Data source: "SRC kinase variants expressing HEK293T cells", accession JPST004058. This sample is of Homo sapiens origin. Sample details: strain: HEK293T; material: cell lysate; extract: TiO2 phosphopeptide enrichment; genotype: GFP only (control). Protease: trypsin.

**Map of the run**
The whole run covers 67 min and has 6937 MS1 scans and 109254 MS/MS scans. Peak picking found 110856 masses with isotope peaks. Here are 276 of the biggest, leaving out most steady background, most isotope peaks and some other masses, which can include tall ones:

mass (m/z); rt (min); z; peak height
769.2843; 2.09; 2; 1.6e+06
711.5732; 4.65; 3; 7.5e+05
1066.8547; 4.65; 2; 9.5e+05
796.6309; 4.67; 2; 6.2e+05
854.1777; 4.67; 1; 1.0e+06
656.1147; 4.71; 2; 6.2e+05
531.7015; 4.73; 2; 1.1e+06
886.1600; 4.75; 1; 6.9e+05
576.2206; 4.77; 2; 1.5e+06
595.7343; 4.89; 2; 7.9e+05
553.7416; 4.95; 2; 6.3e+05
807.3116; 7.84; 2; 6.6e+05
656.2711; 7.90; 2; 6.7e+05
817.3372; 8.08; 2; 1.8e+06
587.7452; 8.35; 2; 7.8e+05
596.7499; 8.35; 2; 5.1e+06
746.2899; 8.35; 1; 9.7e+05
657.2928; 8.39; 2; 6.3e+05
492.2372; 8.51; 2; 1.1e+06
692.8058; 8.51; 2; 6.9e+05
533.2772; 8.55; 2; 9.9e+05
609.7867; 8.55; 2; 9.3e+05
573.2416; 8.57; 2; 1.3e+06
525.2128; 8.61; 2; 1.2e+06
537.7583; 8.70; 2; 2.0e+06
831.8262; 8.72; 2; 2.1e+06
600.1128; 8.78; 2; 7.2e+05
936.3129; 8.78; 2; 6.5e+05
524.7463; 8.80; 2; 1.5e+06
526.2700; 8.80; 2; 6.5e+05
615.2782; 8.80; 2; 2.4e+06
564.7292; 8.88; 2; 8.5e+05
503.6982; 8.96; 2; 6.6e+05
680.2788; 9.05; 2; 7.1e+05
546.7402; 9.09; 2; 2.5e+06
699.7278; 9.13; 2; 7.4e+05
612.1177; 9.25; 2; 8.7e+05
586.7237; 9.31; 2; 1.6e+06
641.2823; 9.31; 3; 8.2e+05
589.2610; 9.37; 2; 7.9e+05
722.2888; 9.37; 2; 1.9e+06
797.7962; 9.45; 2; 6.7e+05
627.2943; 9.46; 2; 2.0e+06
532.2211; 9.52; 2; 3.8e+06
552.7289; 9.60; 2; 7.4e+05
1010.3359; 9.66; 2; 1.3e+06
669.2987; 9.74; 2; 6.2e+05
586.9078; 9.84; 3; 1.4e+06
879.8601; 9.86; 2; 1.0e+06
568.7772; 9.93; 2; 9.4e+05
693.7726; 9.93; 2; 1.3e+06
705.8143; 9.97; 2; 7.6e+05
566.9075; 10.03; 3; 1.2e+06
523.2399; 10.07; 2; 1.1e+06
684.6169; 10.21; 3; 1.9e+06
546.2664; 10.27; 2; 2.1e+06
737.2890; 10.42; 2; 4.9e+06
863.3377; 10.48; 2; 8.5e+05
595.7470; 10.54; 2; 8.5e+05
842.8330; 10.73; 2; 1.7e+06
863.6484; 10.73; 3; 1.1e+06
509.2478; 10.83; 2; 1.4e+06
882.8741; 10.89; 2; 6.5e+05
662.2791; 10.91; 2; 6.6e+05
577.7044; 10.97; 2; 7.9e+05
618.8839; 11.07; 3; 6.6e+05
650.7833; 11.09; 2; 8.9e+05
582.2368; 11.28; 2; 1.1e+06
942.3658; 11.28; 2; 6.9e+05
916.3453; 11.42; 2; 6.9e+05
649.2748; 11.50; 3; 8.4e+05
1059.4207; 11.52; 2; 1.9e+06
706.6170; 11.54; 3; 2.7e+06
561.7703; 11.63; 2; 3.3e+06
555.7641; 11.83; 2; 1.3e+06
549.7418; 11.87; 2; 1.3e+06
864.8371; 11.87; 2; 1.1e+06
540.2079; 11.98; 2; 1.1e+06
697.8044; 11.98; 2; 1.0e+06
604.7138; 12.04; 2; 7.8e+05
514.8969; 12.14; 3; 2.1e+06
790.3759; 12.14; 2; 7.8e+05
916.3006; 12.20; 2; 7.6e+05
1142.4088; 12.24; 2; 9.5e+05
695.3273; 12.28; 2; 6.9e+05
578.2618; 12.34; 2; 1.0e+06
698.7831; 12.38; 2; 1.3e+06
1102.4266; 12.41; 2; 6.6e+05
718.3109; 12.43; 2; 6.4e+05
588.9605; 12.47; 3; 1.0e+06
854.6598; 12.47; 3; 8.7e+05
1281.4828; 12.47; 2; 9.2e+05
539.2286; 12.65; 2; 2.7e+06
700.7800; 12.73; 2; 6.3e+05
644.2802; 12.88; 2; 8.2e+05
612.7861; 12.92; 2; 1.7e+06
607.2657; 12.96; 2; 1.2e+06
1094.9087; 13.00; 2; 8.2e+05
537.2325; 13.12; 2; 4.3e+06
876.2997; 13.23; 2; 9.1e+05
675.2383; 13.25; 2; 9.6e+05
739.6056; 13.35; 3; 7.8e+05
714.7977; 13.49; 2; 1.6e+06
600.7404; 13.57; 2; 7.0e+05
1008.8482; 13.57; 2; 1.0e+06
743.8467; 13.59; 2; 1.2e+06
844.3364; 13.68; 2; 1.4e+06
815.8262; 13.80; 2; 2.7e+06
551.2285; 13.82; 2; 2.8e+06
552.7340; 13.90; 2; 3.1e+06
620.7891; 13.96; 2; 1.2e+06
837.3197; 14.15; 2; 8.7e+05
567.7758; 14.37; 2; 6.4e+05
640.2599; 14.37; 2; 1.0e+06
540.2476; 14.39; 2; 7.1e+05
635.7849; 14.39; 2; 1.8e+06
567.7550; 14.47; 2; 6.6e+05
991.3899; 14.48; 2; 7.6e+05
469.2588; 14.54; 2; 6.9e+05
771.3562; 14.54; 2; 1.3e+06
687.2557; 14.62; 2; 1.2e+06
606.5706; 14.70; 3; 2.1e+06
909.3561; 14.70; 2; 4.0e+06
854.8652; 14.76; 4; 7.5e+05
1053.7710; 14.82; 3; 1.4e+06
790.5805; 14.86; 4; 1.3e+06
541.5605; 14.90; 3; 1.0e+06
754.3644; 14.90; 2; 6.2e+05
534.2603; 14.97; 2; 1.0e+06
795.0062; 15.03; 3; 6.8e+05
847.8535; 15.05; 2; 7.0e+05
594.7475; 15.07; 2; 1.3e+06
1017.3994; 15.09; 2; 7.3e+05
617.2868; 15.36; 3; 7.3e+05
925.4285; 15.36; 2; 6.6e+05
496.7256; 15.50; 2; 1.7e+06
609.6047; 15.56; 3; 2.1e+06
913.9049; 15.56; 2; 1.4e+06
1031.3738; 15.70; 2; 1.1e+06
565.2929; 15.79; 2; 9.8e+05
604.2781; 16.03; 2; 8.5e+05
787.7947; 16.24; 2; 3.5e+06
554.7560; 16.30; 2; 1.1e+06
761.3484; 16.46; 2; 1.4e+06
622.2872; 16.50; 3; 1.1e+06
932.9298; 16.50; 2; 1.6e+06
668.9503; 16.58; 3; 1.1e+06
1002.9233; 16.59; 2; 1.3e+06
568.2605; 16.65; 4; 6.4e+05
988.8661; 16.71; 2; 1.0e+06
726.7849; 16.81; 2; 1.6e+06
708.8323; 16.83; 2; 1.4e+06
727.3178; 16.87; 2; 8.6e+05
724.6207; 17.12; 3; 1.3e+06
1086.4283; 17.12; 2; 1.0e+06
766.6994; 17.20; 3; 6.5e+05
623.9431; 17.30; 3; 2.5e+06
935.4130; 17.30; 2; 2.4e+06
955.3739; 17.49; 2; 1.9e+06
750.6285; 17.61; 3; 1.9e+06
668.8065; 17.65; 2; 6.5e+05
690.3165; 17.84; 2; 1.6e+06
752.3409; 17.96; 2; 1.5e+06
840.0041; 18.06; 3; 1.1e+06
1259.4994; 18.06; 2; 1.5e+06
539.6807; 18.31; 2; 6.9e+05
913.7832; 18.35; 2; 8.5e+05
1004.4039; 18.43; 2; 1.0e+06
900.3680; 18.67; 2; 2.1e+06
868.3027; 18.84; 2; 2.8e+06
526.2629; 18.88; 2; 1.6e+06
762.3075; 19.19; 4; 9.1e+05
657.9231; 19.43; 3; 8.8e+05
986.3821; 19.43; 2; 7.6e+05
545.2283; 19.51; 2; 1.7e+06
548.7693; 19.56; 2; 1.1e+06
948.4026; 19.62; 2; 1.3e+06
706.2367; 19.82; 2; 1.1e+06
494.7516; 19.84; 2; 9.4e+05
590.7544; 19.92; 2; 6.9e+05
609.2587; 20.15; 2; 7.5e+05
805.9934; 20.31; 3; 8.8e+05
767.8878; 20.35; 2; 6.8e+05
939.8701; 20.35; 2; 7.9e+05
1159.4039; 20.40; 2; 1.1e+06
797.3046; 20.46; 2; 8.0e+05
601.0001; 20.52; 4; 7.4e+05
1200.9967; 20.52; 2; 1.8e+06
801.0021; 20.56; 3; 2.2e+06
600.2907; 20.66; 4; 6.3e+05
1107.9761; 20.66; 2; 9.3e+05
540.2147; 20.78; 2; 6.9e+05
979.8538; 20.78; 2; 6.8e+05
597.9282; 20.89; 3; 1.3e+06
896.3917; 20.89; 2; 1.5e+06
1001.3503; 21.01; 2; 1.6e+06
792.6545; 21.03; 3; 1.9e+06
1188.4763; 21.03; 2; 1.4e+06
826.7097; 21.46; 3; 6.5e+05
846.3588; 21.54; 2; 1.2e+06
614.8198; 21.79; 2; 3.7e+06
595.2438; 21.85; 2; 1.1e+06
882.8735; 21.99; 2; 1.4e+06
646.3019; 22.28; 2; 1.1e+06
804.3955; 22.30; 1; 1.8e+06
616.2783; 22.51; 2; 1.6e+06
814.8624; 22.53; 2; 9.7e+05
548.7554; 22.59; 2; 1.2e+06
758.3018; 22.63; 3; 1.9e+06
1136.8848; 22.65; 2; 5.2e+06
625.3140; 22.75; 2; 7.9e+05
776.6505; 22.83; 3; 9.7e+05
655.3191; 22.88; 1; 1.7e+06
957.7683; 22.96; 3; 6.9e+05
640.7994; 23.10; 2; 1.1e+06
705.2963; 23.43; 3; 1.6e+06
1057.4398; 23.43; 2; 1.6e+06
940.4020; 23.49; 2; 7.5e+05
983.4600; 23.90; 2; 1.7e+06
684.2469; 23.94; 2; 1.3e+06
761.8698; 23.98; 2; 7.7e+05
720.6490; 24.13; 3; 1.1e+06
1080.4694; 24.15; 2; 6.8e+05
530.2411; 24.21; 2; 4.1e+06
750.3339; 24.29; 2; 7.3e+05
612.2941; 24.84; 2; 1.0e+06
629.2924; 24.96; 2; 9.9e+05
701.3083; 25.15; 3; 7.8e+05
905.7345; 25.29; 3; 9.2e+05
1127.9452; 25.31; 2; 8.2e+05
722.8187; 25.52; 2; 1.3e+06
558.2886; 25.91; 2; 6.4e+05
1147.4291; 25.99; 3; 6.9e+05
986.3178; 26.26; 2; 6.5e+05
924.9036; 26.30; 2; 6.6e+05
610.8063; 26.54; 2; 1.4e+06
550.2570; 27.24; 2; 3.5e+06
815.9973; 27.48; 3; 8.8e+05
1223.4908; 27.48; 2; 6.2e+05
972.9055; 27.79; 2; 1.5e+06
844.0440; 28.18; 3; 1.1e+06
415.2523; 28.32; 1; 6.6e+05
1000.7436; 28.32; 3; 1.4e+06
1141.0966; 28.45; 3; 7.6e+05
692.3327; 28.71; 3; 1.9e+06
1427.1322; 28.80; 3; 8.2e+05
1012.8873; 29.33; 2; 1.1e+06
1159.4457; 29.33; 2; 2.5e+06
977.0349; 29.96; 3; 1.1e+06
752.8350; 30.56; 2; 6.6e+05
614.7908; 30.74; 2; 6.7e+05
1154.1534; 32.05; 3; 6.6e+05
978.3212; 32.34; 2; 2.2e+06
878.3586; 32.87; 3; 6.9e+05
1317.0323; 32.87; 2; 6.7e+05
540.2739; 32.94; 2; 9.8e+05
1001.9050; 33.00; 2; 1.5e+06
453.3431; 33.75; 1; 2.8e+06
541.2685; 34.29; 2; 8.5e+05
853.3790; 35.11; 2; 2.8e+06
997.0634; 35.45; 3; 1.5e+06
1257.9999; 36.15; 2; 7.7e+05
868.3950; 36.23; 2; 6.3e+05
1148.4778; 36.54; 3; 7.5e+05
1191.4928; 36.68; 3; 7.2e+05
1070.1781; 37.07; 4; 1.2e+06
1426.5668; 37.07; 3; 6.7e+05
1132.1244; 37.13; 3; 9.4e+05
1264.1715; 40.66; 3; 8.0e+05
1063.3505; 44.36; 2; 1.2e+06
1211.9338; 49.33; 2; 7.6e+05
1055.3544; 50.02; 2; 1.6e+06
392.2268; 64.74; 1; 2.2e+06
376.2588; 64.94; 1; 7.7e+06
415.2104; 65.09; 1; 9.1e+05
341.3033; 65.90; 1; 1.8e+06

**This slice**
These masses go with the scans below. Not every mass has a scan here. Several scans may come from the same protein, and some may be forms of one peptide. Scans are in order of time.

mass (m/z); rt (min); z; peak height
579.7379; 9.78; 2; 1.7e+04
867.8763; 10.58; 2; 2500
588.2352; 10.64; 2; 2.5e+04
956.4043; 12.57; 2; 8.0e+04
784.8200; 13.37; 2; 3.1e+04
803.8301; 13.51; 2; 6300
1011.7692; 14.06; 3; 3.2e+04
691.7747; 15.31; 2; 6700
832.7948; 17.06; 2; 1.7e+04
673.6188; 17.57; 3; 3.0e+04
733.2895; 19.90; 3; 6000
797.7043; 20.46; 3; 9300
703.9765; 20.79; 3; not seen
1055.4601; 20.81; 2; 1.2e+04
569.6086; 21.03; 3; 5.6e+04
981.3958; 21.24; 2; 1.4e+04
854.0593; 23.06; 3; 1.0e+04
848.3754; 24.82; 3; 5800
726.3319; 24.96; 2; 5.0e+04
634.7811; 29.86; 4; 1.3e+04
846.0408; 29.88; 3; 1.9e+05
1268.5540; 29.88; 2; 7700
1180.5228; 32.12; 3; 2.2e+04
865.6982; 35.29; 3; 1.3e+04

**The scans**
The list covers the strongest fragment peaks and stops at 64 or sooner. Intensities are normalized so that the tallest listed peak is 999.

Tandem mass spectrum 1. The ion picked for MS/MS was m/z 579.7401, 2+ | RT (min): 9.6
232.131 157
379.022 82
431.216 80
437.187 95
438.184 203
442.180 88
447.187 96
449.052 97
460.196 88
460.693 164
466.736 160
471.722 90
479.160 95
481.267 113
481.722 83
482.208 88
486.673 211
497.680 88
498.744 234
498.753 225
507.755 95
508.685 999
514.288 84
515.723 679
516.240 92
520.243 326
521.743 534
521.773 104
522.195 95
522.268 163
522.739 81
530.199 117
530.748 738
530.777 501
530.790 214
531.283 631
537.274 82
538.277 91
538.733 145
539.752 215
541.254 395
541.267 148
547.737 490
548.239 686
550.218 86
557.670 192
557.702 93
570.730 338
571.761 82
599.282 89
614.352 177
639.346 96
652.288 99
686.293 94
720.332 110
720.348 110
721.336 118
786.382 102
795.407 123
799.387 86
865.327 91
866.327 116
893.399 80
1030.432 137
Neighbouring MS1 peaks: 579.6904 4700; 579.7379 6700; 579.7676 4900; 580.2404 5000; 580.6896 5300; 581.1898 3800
Identified fragments: 497.680 [b8-18^2+] | 520.243 [y4] | 530.748 [parent-98^2+] | 541.254 [b5-98] | 547.737 [parent-64^2+] | 570.730 [parent-18^2+] | 865.327 [b7]
Best match: RPMSS[Phospho]PEM[Oxidation]K
Confidence: 65%
Next best: RPMS[Phospho]SPEM[Oxidation]K (prob. 25%)
The peaks do not settle the modification site.

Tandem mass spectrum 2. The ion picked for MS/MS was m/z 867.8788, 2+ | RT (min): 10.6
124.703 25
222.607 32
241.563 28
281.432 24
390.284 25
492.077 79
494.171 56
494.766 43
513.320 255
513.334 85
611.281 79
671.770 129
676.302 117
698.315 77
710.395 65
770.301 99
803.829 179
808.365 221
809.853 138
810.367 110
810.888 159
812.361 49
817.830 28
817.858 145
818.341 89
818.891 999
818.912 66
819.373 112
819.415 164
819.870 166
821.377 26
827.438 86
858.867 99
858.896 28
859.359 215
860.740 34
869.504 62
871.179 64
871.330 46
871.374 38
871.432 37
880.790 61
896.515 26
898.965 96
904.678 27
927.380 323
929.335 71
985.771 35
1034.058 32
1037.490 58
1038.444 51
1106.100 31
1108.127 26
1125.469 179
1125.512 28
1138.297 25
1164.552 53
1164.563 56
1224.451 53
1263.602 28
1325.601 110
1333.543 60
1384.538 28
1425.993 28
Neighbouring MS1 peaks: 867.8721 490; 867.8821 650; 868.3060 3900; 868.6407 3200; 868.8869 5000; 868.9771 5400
Identified fragments: 513.320 [y4] | 611.281 [b5] | 698.315 [b6] | 710.395 [y6-98] | 803.829 [y13^2+] | 808.365 [y6] | 812.361 [b7] | 818.891 [parent-98^2+] | 858.867 [parent-18^2+] | 859.359 [parent-17^2+] | 927.380 [b8]
Best match: KEESHSNDQS[Phospho]PQIR
Confidence: 90%

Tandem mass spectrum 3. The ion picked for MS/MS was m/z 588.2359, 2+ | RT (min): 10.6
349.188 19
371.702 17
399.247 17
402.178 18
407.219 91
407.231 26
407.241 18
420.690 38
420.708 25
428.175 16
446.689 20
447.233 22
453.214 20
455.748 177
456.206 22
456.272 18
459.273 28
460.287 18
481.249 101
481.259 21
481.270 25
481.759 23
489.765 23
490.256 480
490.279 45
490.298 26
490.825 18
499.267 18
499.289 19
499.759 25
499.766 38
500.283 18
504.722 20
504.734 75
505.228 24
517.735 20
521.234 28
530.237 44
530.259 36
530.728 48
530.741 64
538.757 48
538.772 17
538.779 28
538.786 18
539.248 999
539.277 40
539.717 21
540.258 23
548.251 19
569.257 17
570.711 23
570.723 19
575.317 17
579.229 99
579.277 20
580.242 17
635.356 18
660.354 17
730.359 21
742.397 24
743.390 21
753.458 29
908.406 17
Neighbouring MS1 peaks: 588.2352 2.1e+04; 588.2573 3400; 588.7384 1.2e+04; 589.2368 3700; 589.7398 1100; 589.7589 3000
Identified fragments: 371.702 [y6-98^2+] | 407.219 [y7-98^2+] | 420.690 [y6^2+] | 455.748 [y8-98^2+] | 456.206 [y7^2+] | 459.273 [y3] | 504.734 [y8^2+] | 539.248 [parent-98^2+] | 579.229 [parent-18^2+] | 742.397 [y6-98]
Best match: S[Phospho]PAS[Phospho]VDRQR
Confidence: 99%

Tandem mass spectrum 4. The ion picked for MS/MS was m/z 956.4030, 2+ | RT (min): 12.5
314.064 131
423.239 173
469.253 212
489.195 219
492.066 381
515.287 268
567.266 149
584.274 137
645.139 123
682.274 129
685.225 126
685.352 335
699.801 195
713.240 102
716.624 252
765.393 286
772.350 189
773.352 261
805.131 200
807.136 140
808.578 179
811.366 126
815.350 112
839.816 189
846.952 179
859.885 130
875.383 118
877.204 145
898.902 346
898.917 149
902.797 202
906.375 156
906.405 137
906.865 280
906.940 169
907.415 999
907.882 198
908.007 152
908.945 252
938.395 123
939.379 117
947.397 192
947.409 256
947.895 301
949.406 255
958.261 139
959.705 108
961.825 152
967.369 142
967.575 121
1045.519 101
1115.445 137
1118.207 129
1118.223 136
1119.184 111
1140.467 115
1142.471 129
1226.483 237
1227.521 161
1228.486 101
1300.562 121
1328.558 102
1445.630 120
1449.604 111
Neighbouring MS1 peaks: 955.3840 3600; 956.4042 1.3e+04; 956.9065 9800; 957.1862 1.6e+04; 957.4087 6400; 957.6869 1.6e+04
Identified fragments: 469.253 [b5] | 515.287 [y5] | 584.274 [b6] | 682.274 [y6] | 772.350 [b8] | 811.366 [b9-18] | 907.415 [parent-98^2+] | 907.882 [y18^2+] | 947.397 [parent-18^2+] | 947.895 [parent-17^2+] | 1140.467 [y11] | 1227.521 [y12] | 1328.558 [y13]
Best match: PVSGQDTSGNTEGS[Phospho]PAAEK
Confidence: 65%
Next best: PVSGQDTSGNT[Phospho]EGSPAAEK (prob. 10%)
The peaks do not settle the modification site.

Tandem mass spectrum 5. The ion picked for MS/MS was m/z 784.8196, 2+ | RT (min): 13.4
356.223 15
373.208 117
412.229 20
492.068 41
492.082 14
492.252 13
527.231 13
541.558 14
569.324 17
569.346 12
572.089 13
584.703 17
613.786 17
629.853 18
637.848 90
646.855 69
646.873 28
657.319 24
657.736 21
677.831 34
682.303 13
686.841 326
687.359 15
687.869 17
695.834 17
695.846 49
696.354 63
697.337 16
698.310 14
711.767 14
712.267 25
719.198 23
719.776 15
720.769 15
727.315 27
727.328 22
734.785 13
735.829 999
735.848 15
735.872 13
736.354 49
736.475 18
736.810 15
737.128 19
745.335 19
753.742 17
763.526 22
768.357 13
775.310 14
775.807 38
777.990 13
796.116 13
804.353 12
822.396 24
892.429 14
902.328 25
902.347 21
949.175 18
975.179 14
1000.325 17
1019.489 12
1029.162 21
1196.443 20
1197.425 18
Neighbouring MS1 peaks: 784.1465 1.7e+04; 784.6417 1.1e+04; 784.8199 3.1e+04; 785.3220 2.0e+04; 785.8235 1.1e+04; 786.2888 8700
Identified fragments: nothing assigned
Best match: no peptide assigned

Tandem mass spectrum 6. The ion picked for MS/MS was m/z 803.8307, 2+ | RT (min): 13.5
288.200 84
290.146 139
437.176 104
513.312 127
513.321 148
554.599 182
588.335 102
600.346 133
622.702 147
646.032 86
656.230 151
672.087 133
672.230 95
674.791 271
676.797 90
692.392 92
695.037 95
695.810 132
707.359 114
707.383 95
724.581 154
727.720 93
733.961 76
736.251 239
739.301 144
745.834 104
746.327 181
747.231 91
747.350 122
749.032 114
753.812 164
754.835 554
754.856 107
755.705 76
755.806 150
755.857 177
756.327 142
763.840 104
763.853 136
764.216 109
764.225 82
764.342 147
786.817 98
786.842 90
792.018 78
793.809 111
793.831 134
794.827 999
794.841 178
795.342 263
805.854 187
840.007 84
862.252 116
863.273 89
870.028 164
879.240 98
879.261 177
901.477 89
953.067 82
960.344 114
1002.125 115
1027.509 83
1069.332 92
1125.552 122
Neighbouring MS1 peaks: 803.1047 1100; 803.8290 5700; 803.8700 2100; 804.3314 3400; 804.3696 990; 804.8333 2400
Identified fragments: 288.200 [y2] | 513.312 [y4] | 600.346 [y5] | 674.791 [y11^2+] | 739.301 [y12^2+] | 754.835 [parent-98^2+] | 764.225 [b6] | 794.827 [parent-18^2+] | 879.261 [b7]
Best match: EESHS[Phospho]NDQSPQIR
Confidence: 75%
Next best: EES[Phospho]HSNDQSPQIR (prob. 25%)
The peaks do not settle the modification site.

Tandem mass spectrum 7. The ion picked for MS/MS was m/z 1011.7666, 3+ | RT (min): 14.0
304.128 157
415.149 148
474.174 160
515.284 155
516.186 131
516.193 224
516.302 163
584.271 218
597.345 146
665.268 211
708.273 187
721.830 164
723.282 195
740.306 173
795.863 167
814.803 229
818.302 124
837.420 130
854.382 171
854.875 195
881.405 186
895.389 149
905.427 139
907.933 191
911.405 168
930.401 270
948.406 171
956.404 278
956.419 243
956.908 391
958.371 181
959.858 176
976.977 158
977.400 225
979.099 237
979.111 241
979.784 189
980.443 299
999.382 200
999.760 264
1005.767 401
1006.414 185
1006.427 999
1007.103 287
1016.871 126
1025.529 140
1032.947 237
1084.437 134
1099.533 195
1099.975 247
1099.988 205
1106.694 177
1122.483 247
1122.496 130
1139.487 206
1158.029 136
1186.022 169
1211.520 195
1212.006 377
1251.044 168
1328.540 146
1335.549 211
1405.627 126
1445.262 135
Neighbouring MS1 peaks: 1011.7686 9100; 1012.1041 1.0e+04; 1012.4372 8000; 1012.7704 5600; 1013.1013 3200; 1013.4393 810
Identified fragments: 515.284 [y5] | 516.193 [b5-18] | 584.271 [PVSGQD internal] | 708.273 [b7] | 795.863 [b16^2+] | 818.302 [b8-18] | 895.389 [b18-17^2+] | 956.404 [y19^2+] | 956.908 [y19^2+ iso1] | 979.111 [parent-98^3+] | 1005.767 [parent-18^3+] | 1032.947 [b21^2+] | 1122.496 [b11] | 1139.487 [b23-17^2+] | 1158.029 [y24-98^2+] | 1328.540 [y13] | 1335.549 [b27-17^2+] | 1405.627 [b14]
Best match: ESSTESSQSAKPVSGQDTSGNTEGS[Phospho]PAAEK
Confidence: 55%
Next best: ESSTESSQSAKPVSGQDTSGNT[Phospho]EGSPAAEK (prob. 15%); ESSTESSQSAKPVSGQDTS[Phospho]GNTEGSPAAEK (prob. 10%)
The peaks do not settle the modification site.

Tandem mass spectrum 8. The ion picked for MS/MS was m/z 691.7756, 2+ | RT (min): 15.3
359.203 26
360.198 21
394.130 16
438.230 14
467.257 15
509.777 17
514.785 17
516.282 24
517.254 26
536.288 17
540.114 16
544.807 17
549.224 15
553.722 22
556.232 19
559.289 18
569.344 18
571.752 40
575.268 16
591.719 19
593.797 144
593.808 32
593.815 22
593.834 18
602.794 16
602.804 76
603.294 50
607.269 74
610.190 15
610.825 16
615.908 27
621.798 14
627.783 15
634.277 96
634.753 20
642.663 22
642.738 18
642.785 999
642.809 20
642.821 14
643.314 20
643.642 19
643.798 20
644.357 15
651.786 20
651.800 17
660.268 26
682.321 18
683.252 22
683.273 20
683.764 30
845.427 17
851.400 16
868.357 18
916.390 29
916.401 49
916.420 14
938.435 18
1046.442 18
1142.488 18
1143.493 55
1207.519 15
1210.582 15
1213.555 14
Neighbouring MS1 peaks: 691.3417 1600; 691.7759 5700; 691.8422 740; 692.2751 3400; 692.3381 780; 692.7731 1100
Identified fragments: 359.203 [y3] | 549.224 [b4-98] | 559.289 [y9-98^2+] | 569.344 [y5] | 642.785 [parent-98^2+] | 683.252 [parent-17^2+]
Best match: S[Phospho]RS[Phospho]RS[Phospho]PLSPR
Confidence: 55%

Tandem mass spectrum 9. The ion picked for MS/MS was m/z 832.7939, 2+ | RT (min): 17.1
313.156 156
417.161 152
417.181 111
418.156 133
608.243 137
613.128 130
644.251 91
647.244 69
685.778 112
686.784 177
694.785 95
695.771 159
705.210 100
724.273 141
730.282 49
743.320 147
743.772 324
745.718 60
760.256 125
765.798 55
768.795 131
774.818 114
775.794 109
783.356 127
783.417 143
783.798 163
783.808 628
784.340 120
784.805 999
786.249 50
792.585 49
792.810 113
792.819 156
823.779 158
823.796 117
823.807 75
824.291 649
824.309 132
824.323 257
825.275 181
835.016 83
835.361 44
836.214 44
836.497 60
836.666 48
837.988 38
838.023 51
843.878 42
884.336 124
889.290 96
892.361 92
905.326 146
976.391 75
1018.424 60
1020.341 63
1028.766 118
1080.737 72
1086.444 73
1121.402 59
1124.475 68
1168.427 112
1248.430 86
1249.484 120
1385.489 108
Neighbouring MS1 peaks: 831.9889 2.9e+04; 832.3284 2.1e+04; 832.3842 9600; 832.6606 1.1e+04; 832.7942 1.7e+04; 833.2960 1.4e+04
Identified fragments: 313.156 [b3-98] | 417.161 [y3] | 644.251 [b11-98^2+] | 647.244 [y5] | 694.785 [b12-98^2+] | 743.772 [b12^2+] | 760.256 [b6] | 783.798 [parent-98^2+] | 823.779 [parent-18^2+] | 824.291 [parent-17^2+] | 889.290 [b7] | 905.326 [y7] | 1248.430 [b10] | 1385.489 [b11]
Best match: RSS[Phospho]MSMEETEHTC[Carbamidomethyl]
Confidence: 55%
Next best: RS[Phospho]SMSMEETEHTC[Carbamidomethyl] (prob. 25%); RSSMS[Phospho]MEETEHTC[Carbamidomethyl] (prob. 15%)
The peaks do not settle the modification site.

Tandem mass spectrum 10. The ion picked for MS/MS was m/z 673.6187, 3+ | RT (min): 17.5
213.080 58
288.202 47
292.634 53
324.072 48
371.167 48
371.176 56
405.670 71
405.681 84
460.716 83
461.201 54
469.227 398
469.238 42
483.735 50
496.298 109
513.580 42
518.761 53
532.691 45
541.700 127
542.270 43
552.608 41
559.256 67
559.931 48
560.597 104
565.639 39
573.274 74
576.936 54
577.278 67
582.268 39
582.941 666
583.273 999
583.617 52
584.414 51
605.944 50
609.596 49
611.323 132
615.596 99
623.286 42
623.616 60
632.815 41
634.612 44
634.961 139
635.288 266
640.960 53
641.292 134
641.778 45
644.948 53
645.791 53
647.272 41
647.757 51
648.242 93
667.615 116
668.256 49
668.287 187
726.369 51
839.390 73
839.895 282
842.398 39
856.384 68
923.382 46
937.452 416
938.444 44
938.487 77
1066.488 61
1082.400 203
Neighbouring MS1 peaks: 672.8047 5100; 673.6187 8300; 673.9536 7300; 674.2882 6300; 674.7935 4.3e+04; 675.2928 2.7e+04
Identified fragments: 288.202 [y2] | 460.716 [y8-17^2+] | 469.227 [y8^2+] | 496.298 [y4] | 532.691 [b9-18^2+] | 541.700 [b9^2+] | 559.931 [y14^3+] | 573.274 [y10-18^2+] | 611.323 [y5] | 615.596 [y15^3+] | 640.960 [parent-98^3+] | 667.615 [parent-18^3+] | 839.390 [y14^2+] | 937.452 [y8] | 1066.488 [y9] | 1082.400 [b9]
Best match: SSS[Phospho]PC[Carbamidomethyl]RTPEPDNDAHLR
Confidence: 50%
Next best: S[Phospho]SSPC[Carbamidomethyl]RTPEPDNDAHLR (prob. 20%); SS[Phospho]SPC[Carbamidomethyl]RTPEPDNDAHLR (prob. 15%)
The peaks do not settle the modification site.

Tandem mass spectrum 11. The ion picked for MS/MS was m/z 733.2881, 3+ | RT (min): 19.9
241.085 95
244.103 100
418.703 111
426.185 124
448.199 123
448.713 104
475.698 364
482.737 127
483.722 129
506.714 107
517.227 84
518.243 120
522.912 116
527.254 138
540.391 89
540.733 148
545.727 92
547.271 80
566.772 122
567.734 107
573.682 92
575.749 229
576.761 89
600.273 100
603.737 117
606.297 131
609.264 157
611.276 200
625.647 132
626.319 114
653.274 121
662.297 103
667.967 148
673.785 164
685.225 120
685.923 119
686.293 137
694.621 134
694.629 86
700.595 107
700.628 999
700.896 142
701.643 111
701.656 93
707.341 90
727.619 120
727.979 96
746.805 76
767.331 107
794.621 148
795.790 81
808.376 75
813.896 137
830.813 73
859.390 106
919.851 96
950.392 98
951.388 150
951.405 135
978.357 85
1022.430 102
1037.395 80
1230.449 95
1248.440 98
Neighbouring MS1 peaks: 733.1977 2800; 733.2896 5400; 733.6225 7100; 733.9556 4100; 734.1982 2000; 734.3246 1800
Identified fragments: 448.199 [b7^2+] | 475.698 [y8^2+] | 545.727 [y10-98^2+] | 575.749 [b10-98^2+] | 609.264 [y5] | 626.319 [y6-98] | 700.628 [parent-98^3+] | 727.619 [parent-17^3+] | 950.392 [y8] | 1230.449 [b10-18]
Best match: RKNS[Phospho]TDLDS[Phospho]APEDPTS[Phospho]PK
Confidence: 25%
Next best: RKNST[Phospho]DLDS[Phospho]APEDPTS[Phospho]PK (prob. 15%); RKNS[Phospho]TDLDS[Phospho]APEDPT[Phospho]SPK (prob. 10%); RKNST[Phospho]DLDS[Phospho]APEDPT[Phospho]SPK (prob. 5%)
The peaks do not settle the modification site.

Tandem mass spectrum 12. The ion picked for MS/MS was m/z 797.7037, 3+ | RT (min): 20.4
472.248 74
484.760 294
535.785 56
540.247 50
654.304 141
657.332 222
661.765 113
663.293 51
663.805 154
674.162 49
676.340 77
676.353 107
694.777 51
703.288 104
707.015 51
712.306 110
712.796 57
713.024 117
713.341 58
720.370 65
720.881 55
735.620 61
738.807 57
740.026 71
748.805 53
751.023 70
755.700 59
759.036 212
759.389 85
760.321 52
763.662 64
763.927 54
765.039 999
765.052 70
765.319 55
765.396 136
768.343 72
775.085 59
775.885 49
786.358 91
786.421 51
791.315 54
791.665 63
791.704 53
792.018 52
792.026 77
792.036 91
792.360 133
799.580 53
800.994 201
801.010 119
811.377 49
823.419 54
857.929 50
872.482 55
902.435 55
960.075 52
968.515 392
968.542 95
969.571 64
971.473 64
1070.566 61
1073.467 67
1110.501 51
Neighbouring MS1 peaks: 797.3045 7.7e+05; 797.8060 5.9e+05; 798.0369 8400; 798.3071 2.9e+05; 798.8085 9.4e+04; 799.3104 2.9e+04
Identified fragments: 472.248 [y4] | 484.760 [y9^2+] | 657.332 [y6] | 661.765 [b12^2+] | 676.353 [y13^2+] | 703.288 [b13-18^2+] | 765.039 [parent-98^3+] | 792.026 [parent-17^3+] | 792.360 [parent-17^3+ iso1] | 968.515 [y9] | 1073.467 [b20^2+]
Best match: SSPVNNHHS[Phospho]PGQTPTLGQPEAR
Confidence: 55%
Next best: SS[Phospho]PVNNHHSPGQTPTLGQPEAR (prob. 25%); S[Phospho]SPVNNHHSPGQTPTLGQPEAR (prob. 10%)
The peaks do not settle the modification site.

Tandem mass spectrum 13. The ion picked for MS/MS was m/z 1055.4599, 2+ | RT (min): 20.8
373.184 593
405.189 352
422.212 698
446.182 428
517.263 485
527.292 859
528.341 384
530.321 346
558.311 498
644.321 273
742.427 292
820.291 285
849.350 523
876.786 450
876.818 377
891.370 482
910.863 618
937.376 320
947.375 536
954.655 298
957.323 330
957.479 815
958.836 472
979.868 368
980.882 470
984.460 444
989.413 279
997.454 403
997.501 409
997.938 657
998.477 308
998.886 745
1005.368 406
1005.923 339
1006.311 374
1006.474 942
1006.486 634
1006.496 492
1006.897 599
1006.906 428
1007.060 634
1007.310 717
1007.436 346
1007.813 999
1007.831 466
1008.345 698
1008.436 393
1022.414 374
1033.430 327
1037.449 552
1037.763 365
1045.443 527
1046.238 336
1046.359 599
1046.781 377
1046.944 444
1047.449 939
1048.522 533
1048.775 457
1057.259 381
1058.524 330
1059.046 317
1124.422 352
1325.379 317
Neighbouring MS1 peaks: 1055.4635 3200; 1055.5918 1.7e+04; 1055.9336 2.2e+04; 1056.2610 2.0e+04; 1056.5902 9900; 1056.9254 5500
Identified fragments: 527.292 [y5] | 644.321 [b7] | 742.427 [y7] | 891.370 [y16^2+] | 1006.474 [parent-98^2+] | 1046.944 [parent-17^2+] | 1047.449 [parent-17^2+ iso1]
Best match: ASVASEVSTTS[Phospho]S[Phospho]TSKPPTGR
Confidence: 10%
Next best: ASVASEVSTTS[Phospho]ST[Phospho]SKPPTGR (prob. 10%); ASVASEVSTTSS[Phospho]T[Phospho]SKPPTGR (prob. 5%)
The peaks do not settle the modification site.

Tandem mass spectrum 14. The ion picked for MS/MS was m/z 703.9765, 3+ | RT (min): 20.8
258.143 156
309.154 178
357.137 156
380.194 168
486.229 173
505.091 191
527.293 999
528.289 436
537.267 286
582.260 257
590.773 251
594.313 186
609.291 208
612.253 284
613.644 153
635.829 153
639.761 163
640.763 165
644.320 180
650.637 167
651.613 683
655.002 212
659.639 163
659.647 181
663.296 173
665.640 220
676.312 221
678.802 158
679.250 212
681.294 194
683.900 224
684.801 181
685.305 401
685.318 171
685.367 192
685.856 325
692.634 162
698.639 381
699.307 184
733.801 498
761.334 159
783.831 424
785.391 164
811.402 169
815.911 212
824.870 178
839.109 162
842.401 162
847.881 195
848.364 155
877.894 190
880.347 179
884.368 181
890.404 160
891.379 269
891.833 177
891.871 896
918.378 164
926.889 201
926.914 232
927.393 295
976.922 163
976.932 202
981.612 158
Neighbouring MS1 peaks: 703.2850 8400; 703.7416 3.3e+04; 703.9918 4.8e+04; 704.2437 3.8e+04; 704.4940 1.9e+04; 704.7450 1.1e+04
Identified fragments: 258.143 [b3] | 527.293 [y5] | 590.773 [y11-98^2+] | 639.761 [y11^2+] | 644.320 [b7] | 684.801 [y13-98^2+] | 733.801 [y13^2+] | 877.894 [y17-98^2+] | 891.379 [y16^2+] | 918.378 [y17-17^2+] | 926.889 [y17^2+] | 927.393 [y17^2+ iso1]
Best match: ASVASEVSTTS[Phospho]STS[Phospho]KPPTGR
Confidence: 15%
Next best: ASVASEVSTTSS[Phospho]TS[Phospho]KPPTGR (prob. 10%); ASVASEVSTTS[Phospho]S[Phospho]TSKPPTGR (prob. 10%); ASVASEVSTT[Phospho]SSTS[Phospho]KPPTGR (prob. 10%)
The peaks do not settle the modification site.

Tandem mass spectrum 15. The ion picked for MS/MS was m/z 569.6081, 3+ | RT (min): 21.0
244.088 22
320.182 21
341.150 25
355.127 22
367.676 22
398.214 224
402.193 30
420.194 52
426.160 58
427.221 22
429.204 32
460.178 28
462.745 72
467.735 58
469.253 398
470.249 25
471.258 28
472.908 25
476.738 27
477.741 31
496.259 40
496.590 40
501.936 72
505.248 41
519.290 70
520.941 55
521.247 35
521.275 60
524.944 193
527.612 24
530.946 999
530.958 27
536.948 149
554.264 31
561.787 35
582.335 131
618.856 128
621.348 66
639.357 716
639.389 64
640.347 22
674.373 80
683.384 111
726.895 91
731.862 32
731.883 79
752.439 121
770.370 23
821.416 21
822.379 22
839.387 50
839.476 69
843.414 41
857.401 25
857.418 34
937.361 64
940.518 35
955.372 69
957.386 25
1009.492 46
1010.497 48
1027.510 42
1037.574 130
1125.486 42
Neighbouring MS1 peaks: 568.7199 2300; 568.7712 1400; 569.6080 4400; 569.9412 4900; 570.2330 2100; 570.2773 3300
Identified fragments: 320.182 [y7^2+] | 398.214 [y4] | 426.160 [b8-17^2+] | 429.204 [b9-98^2+] | 469.253 [y5] | 519.290 [y11^2+] | 536.948 [parent-98^3+] | 582.335 [y6] | 618.856 [y13^2+] | 639.357 [y7] | 674.373 [y14-18^2+] | 683.384 [y14^2+] | 726.895 [y15^2+] | 731.862 [b16-98^2+] | 752.439 [y8] | 770.370 [b8-98] | 839.476 [y9] | 857.401 [b9-98] | 937.361 [b9-18] | 940.518 [y10] | 955.372 [b9] | 1027.510 [b11-98] | 1037.574 [y11] | 1125.486 [b11]
Best match: S[Phospho]SSEAKPTSLGLAGGHK
Confidence: 50%
Next best: SS[Phospho]SEAKPTSLGLAGGHK (prob. 45%)
The peaks do not settle the modification site.

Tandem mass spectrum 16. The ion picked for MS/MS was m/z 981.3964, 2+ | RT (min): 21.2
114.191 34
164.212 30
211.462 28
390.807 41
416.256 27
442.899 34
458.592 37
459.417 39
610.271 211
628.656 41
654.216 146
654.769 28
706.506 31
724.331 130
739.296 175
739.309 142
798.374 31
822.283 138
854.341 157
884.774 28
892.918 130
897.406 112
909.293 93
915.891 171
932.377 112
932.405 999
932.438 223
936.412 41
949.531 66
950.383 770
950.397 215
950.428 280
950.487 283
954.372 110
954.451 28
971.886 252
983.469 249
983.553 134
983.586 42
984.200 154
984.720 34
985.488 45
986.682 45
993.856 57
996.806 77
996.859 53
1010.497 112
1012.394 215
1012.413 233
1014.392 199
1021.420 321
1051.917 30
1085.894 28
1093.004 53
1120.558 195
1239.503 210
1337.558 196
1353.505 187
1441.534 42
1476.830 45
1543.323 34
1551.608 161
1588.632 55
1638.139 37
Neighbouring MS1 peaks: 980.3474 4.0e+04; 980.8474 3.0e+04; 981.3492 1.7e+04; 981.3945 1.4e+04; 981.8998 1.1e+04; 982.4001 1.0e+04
Identified fragments: 739.296 [b6] | 854.341 [b7] | 932.377 [y8-18] | 932.405 [parent-98^2+] | 950.383 [y8] | 1010.497 [y10-98] | 1012.394 [b9] | 1021.420 [y9] | 1353.505 [b12] | 1551.608 [b14]
Best match: KNST[Phospho]DLDSAPEDPTS[Phospho]PK
Confidence: 35%
Next best: KNS[Phospho]TDLDSAPEDPTS[Phospho]PK (prob. 25%); KNST[Phospho]DLDSAPEDPT[Phospho]SPK (prob. 10%); KNS[Phospho]TDLDSAPEDPT[Phospho]SPK (prob. 10%)
The peaks do not settle the modification site.

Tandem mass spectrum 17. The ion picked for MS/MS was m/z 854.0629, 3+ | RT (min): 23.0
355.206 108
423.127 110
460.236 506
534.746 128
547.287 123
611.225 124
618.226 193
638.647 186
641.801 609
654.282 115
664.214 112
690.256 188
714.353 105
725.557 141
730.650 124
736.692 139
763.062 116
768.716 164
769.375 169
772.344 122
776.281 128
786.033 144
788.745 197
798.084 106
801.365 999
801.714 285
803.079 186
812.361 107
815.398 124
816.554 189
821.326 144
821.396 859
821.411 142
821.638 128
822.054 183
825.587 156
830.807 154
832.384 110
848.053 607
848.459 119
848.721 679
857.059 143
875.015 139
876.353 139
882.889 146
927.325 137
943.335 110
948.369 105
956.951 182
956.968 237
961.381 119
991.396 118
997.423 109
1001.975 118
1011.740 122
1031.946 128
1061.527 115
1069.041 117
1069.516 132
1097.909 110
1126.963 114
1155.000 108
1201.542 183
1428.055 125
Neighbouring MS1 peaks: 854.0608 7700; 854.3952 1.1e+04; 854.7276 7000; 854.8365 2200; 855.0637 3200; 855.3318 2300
Identified fragments: 423.127 [b4] | 460.236 [y4] | 801.365 [y20^3+] | 821.396 [parent-98^3+] | 821.411 [y13^2+] | 848.053 [parent-18^3+] | 956.968 [y16^2+] | 1001.975 [b18-98^2+] | 1069.516 [y18^2+] | 1155.000 [b20-18^2+] | 1201.542 [y20^2+]
Best match: ASPS[Phospho]PQPSSQPLQIHRQT[Phospho]PESK
Confidence: 35%
Next best: AS[Phospho]PSPQPSSQPLQIHRQT[Phospho]PESK (prob. 10%); ASPS[Phospho]PQPSS[Phospho]QPLQIHRQTPESK (prob. 5%)
The peaks do not settle the modification site.

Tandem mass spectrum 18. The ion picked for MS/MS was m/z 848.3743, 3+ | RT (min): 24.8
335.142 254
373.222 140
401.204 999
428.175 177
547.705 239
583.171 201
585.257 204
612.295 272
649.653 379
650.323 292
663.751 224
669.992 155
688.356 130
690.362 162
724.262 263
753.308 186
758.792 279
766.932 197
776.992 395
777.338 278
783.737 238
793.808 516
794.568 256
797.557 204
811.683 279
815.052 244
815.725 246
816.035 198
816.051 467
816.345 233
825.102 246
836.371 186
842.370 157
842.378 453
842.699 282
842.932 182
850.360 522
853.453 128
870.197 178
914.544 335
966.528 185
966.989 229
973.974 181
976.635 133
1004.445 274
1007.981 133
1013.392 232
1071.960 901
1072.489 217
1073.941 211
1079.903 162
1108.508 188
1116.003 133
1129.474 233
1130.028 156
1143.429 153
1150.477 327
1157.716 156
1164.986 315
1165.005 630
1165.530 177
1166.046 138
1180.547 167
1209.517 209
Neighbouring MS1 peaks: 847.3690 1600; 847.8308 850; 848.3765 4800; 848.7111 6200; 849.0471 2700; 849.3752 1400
Identified fragments: 401.204 [b4] | 612.295 [b7] | 776.992 [y21^3+] | 842.370 [parent-18^3+] | 842.699 [parent-17^3+] | 853.453 [y7] | 966.528 [y8] | 1071.960 [y19^2+] | 1116.003 [y21-98^2+] | 1129.474 [y20^2+] | 1150.477 [b21^2+] | 1164.986 [y21^2+]
Best match: LTADPGGSSETS[Phospho]S[Phospho]QVLENHTKPK
Confidence: 20%
Next best: LTADPGGSS[Phospho]ETSS[Phospho]QVLENHTKPK (prob. 10%); LTADPGGS[Phospho]SETSS[Phospho]QVLENHTKPK (prob. 10%); LTADPGGSSET[Phospho]SS[Phospho]QVLENHTKPK (prob. 10%)
The peaks do not settle the modification site.

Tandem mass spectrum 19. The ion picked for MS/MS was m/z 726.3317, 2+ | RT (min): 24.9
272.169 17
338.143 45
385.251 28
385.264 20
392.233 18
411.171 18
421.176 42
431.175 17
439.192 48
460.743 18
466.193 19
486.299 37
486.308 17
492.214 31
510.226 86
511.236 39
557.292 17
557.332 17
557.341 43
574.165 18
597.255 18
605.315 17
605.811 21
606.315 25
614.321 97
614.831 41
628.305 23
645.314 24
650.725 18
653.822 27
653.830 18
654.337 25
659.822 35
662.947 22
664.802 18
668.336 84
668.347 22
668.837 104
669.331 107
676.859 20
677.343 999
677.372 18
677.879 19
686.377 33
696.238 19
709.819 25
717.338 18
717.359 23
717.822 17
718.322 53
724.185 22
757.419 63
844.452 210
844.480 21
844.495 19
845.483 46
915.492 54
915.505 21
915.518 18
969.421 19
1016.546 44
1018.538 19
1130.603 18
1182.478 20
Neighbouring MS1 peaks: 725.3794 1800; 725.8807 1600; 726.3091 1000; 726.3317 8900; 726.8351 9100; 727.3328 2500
Identified fragments: 272.169 [y2] | 338.143 [b4-98] | 385.251 [y3] | 439.192 [b5-98] | 486.308 [y4] | 510.226 [b6-98] | 557.341 [y5] | 597.255 [b7-98] | 605.315 [y12-18^2+] | 605.811 [y12-17^2+] | 606.315 [y12-17^2+ iso1] | 614.321 [y12^2+] | 677.343 [parent-98^2+] | 686.377 [y6] | 717.338 [parent-18^2+] | 717.822 [parent-17^2+] | 757.419 [y7] | 844.452 [y8] | 915.492 [y9] | 969.421 [b11-98] | 1016.546 [y10]
Best match: GS[Phospho]PNTASAEATLPR
Confidence: 99%

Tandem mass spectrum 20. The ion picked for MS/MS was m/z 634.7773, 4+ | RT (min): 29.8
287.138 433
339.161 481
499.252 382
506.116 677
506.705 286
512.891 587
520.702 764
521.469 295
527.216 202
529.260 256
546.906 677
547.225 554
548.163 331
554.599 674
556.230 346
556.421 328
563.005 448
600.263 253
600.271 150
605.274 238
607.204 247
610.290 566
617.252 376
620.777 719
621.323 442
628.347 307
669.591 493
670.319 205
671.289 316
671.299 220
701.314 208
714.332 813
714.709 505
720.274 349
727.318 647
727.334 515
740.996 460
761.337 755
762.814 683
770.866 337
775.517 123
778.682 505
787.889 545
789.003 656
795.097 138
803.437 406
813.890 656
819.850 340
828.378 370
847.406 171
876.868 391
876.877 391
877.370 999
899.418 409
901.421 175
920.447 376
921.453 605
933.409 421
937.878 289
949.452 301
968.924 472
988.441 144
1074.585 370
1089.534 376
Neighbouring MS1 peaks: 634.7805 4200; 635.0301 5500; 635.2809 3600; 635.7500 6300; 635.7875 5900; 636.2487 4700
Identified fragments: 339.161 [b4-18] | 499.252 [y5-98] | 600.263 [b7] | 610.290 [parent-98^4+] | 671.299 [b8] | 727.318 [y20^3+] | 762.814 [y13^2+] | 876.868 [y15^2+] | 899.418 [b10] | 901.421 [y8-18] | 921.453 [b19-98^2+] | 933.409 [y16^2+] | 968.924 [y17^2+] | 988.441 [y9-98]
Best match: GPTTGEGALDLSDVHS[Phospho]PPKS[Phospho]PEGK
Confidence: 85%

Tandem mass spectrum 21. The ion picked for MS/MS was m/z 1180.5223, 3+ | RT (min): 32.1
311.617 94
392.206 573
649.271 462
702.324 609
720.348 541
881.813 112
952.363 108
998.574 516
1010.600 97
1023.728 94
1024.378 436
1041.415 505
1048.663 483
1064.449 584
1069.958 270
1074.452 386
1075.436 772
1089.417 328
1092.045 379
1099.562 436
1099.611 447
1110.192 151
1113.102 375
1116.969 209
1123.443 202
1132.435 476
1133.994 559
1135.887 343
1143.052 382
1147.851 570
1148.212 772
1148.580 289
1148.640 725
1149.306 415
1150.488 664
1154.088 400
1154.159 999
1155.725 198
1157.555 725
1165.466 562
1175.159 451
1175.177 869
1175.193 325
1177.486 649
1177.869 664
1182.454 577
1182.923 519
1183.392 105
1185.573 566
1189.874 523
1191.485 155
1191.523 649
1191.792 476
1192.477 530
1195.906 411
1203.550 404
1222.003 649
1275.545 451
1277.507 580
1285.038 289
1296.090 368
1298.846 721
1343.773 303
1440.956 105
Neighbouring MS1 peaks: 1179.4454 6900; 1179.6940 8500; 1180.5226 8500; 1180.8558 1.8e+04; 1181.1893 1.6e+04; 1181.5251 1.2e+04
Identified fragments: nothing assigned
Best match: none found

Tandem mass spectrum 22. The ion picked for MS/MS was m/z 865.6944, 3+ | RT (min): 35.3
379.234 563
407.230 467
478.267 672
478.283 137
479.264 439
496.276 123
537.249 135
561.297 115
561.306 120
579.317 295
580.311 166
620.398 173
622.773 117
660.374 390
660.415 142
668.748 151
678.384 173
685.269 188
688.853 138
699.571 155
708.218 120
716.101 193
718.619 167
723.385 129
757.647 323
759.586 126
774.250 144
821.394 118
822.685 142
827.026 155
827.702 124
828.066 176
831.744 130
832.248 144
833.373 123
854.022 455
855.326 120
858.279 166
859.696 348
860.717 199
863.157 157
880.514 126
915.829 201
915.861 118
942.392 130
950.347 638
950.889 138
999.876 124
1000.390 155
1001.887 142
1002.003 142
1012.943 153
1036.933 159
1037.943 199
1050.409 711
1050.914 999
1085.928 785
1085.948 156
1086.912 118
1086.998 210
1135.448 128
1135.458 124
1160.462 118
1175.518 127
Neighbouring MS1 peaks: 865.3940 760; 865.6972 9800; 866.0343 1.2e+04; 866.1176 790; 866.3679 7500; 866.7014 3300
Identified fragments: 407.230 [b4-18] | 478.267 [b5-18] | 496.276 [b5] | 579.317 [b6-18] | 660.374 [b13-18^2+] | 678.384 [b7-18] | 774.250 [y6] | 822.685 [y22^3+] | 858.279 [y14^2+] | 859.696 [parent-18^3+] | 880.514 [b9] | 950.347 [y16^2+] | 950.889 [y17-98^2+] | 999.876 [y17^2+] | 1036.933 [y19-98^2+] | 1050.409 [y18^2+] | 1050.914 [y18^2+ iso1] | 1085.928 [y19^2+] | 1135.458 [y20^2+] | 1160.462 [b21^2+]
Best match: EPVVATVALTEARDSDS[Phospho]S[Phospho]DTDEK
Confidence: 30%
Next best: EPVVATVALTEARDS[Phospho]DSS[Phospho]DTDEK (prob. 25%); EPVVATVALTEARDS[Phospho]DS[Phospho]SDTDEK (prob. 10%); EPVVATVALTEARDSDS[Phospho]SDT[Phospho]DEK (prob. 5%)
The peaks do not settle the modification site.

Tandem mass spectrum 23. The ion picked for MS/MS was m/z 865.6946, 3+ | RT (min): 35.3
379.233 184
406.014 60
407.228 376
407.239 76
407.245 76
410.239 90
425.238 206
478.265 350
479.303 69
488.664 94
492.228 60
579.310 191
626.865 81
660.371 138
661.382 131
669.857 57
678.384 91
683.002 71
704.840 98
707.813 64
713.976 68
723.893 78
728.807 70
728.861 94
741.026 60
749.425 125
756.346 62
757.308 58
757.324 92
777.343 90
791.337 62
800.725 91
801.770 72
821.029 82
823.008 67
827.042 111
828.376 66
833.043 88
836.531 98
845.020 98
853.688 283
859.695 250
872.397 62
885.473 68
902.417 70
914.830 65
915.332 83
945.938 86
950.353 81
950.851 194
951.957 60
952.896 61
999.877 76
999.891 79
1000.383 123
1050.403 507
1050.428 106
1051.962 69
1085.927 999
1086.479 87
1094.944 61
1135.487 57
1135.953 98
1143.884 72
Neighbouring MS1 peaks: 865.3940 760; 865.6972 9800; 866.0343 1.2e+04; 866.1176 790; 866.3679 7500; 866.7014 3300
Identified fragments: 407.228 [b4-18] | 425.238 [b4] | 478.265 [b5-18] | 488.664 [y8^2+] | 492.228 [y4] | 579.310 [b6-18] | 660.371 [b13-18^2+] | 678.384 [b7-18] | 749.425 [b8-18] | 757.308 [y20^3+] | 833.043 [parent-98^3+] | 859.695 [parent-18^3+] | 902.417 [b17-98^2+] | 914.830 [y15^2+] | 915.332 [y15^2+ iso1] | 945.938 [b18-98^2+] | 950.353 [y16^2+] | 999.877 [y17^2+] | 1000.383 [y17^2+ iso1] | 1050.403 [y18^2+] | 1085.927 [y19^2+] | 1086.479 [y20-98^2+]
Best match: EPVVATVALTEARDS[Phospho]DS[Phospho]SDTDEK
Confidence: 25%
Next best: EPVVATVALTEARDSDS[Phospho]S[Phospho]DTDEK (prob. 20%); EPVVATVALTEARDS[Phospho]DSS[Phospho]DTDEK (prob. 15%); EPVVATVALT[Phospho]EARDSDS[Phospho]SDTDEK (prob. 10%)
The peaks do not settle the modification site.

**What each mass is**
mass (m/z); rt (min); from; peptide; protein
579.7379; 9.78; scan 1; RPMSS[Phospho]PEM[Oxidation]K (site uncertain); HCFC1
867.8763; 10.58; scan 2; KEESHSNDQS[Phospho]PQIR; EML4
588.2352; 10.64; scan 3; S[Phospho]PAS[Phospho]VDRQR; SRSF5
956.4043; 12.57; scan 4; PVSGQDTSGNTEGS[Phospho]PAAEK (uncertain); CLCC1, if the peptide is right
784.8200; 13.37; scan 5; unknown; -
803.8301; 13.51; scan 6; EESHS[Phospho]NDQSPQIR (site uncertain); EML4
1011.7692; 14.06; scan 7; ESSTESSQSAKPVSGQDTSGNTEGS[Phospho]PAAEK (site uncertain); CLCC1
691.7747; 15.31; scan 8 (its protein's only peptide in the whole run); S[Phospho]RS[Phospho]RS[Phospho]PLSPR (uncertain); NSMCE4A, if the peptide is right (rests on one peptide)
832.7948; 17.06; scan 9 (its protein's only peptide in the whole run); RSS[Phospho]MSMEETEHTC[Carbamidomethyl] (site uncertain); MITF (rests on one peptide)
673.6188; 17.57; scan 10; SSS[Phospho]PC[Carbamidomethyl]RTPEPDNDAHLR (site uncertain); USP20
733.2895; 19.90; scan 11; RKNS[Phospho]TDLDS[Phospho]APEDPTS[Phospho]PK (only a guess); CIC, if the peptide is right
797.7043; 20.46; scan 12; SSPVNNHHS[Phospho]PGQTPTLGQPEAR (site uncertain); CEP170 (or a close relative)
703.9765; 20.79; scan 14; ASVASEVSTTS[Phospho]STS[Phospho]KPPTGR (only a guess); CEP170, if the peptide is right
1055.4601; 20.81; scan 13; ASVASEVSTTS[Phospho]S[Phospho]TSKPPTGR (only a guess); CEP170, if the peptide is right
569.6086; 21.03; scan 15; S[Phospho]SSEAKPTSLGLAGGHK (site uncertain); CIC
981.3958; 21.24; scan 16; KNST[Phospho]DLDSAPEDPTS[Phospho]PK (only a guess); CIC, if the peptide is right
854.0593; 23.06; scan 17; ASPS[Phospho]PQPSSQPLQIHRQT[Phospho]PESK (only a guess); EML4, if the peptide is right
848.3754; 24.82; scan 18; LTADPGGSSETS[Phospho]S[Phospho]QVLENHTKPK (only a guess); XPC, if the peptide is right
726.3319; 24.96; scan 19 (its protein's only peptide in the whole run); GS[Phospho]PNTASAEATLPR; BRAT1 (rests on one peptide)
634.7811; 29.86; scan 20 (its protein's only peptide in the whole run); GPTTGEGALDLSDVHS[Phospho]PPKS[Phospho]PEGK; CEP43 (rests on one peptide)
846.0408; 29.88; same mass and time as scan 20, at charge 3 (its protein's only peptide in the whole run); GPTTGEGALDLSDVHS[Phospho]PPKS[Phospho]PEGK; CEP43 (rests on one peptide)
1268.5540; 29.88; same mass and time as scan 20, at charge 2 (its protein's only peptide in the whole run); GPTTGEGALDLSDVHS[Phospho]PPKS[Phospho]PEGK; CEP43 (rests on one peptide)
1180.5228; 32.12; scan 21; unknown; -
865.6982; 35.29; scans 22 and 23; EPVVATVALTEARDSDS[Phospho]S[Phospho]DTDEK (only a guess); USP20, if the peptide is right

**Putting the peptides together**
- Scans 2 and 6: 2 peptides of Echinoderm microtubule-associated protein-like 4 (EML4, Q9HC35). These scans cover residues 129-142 of its 981 residues. Scan 17 may belong here too.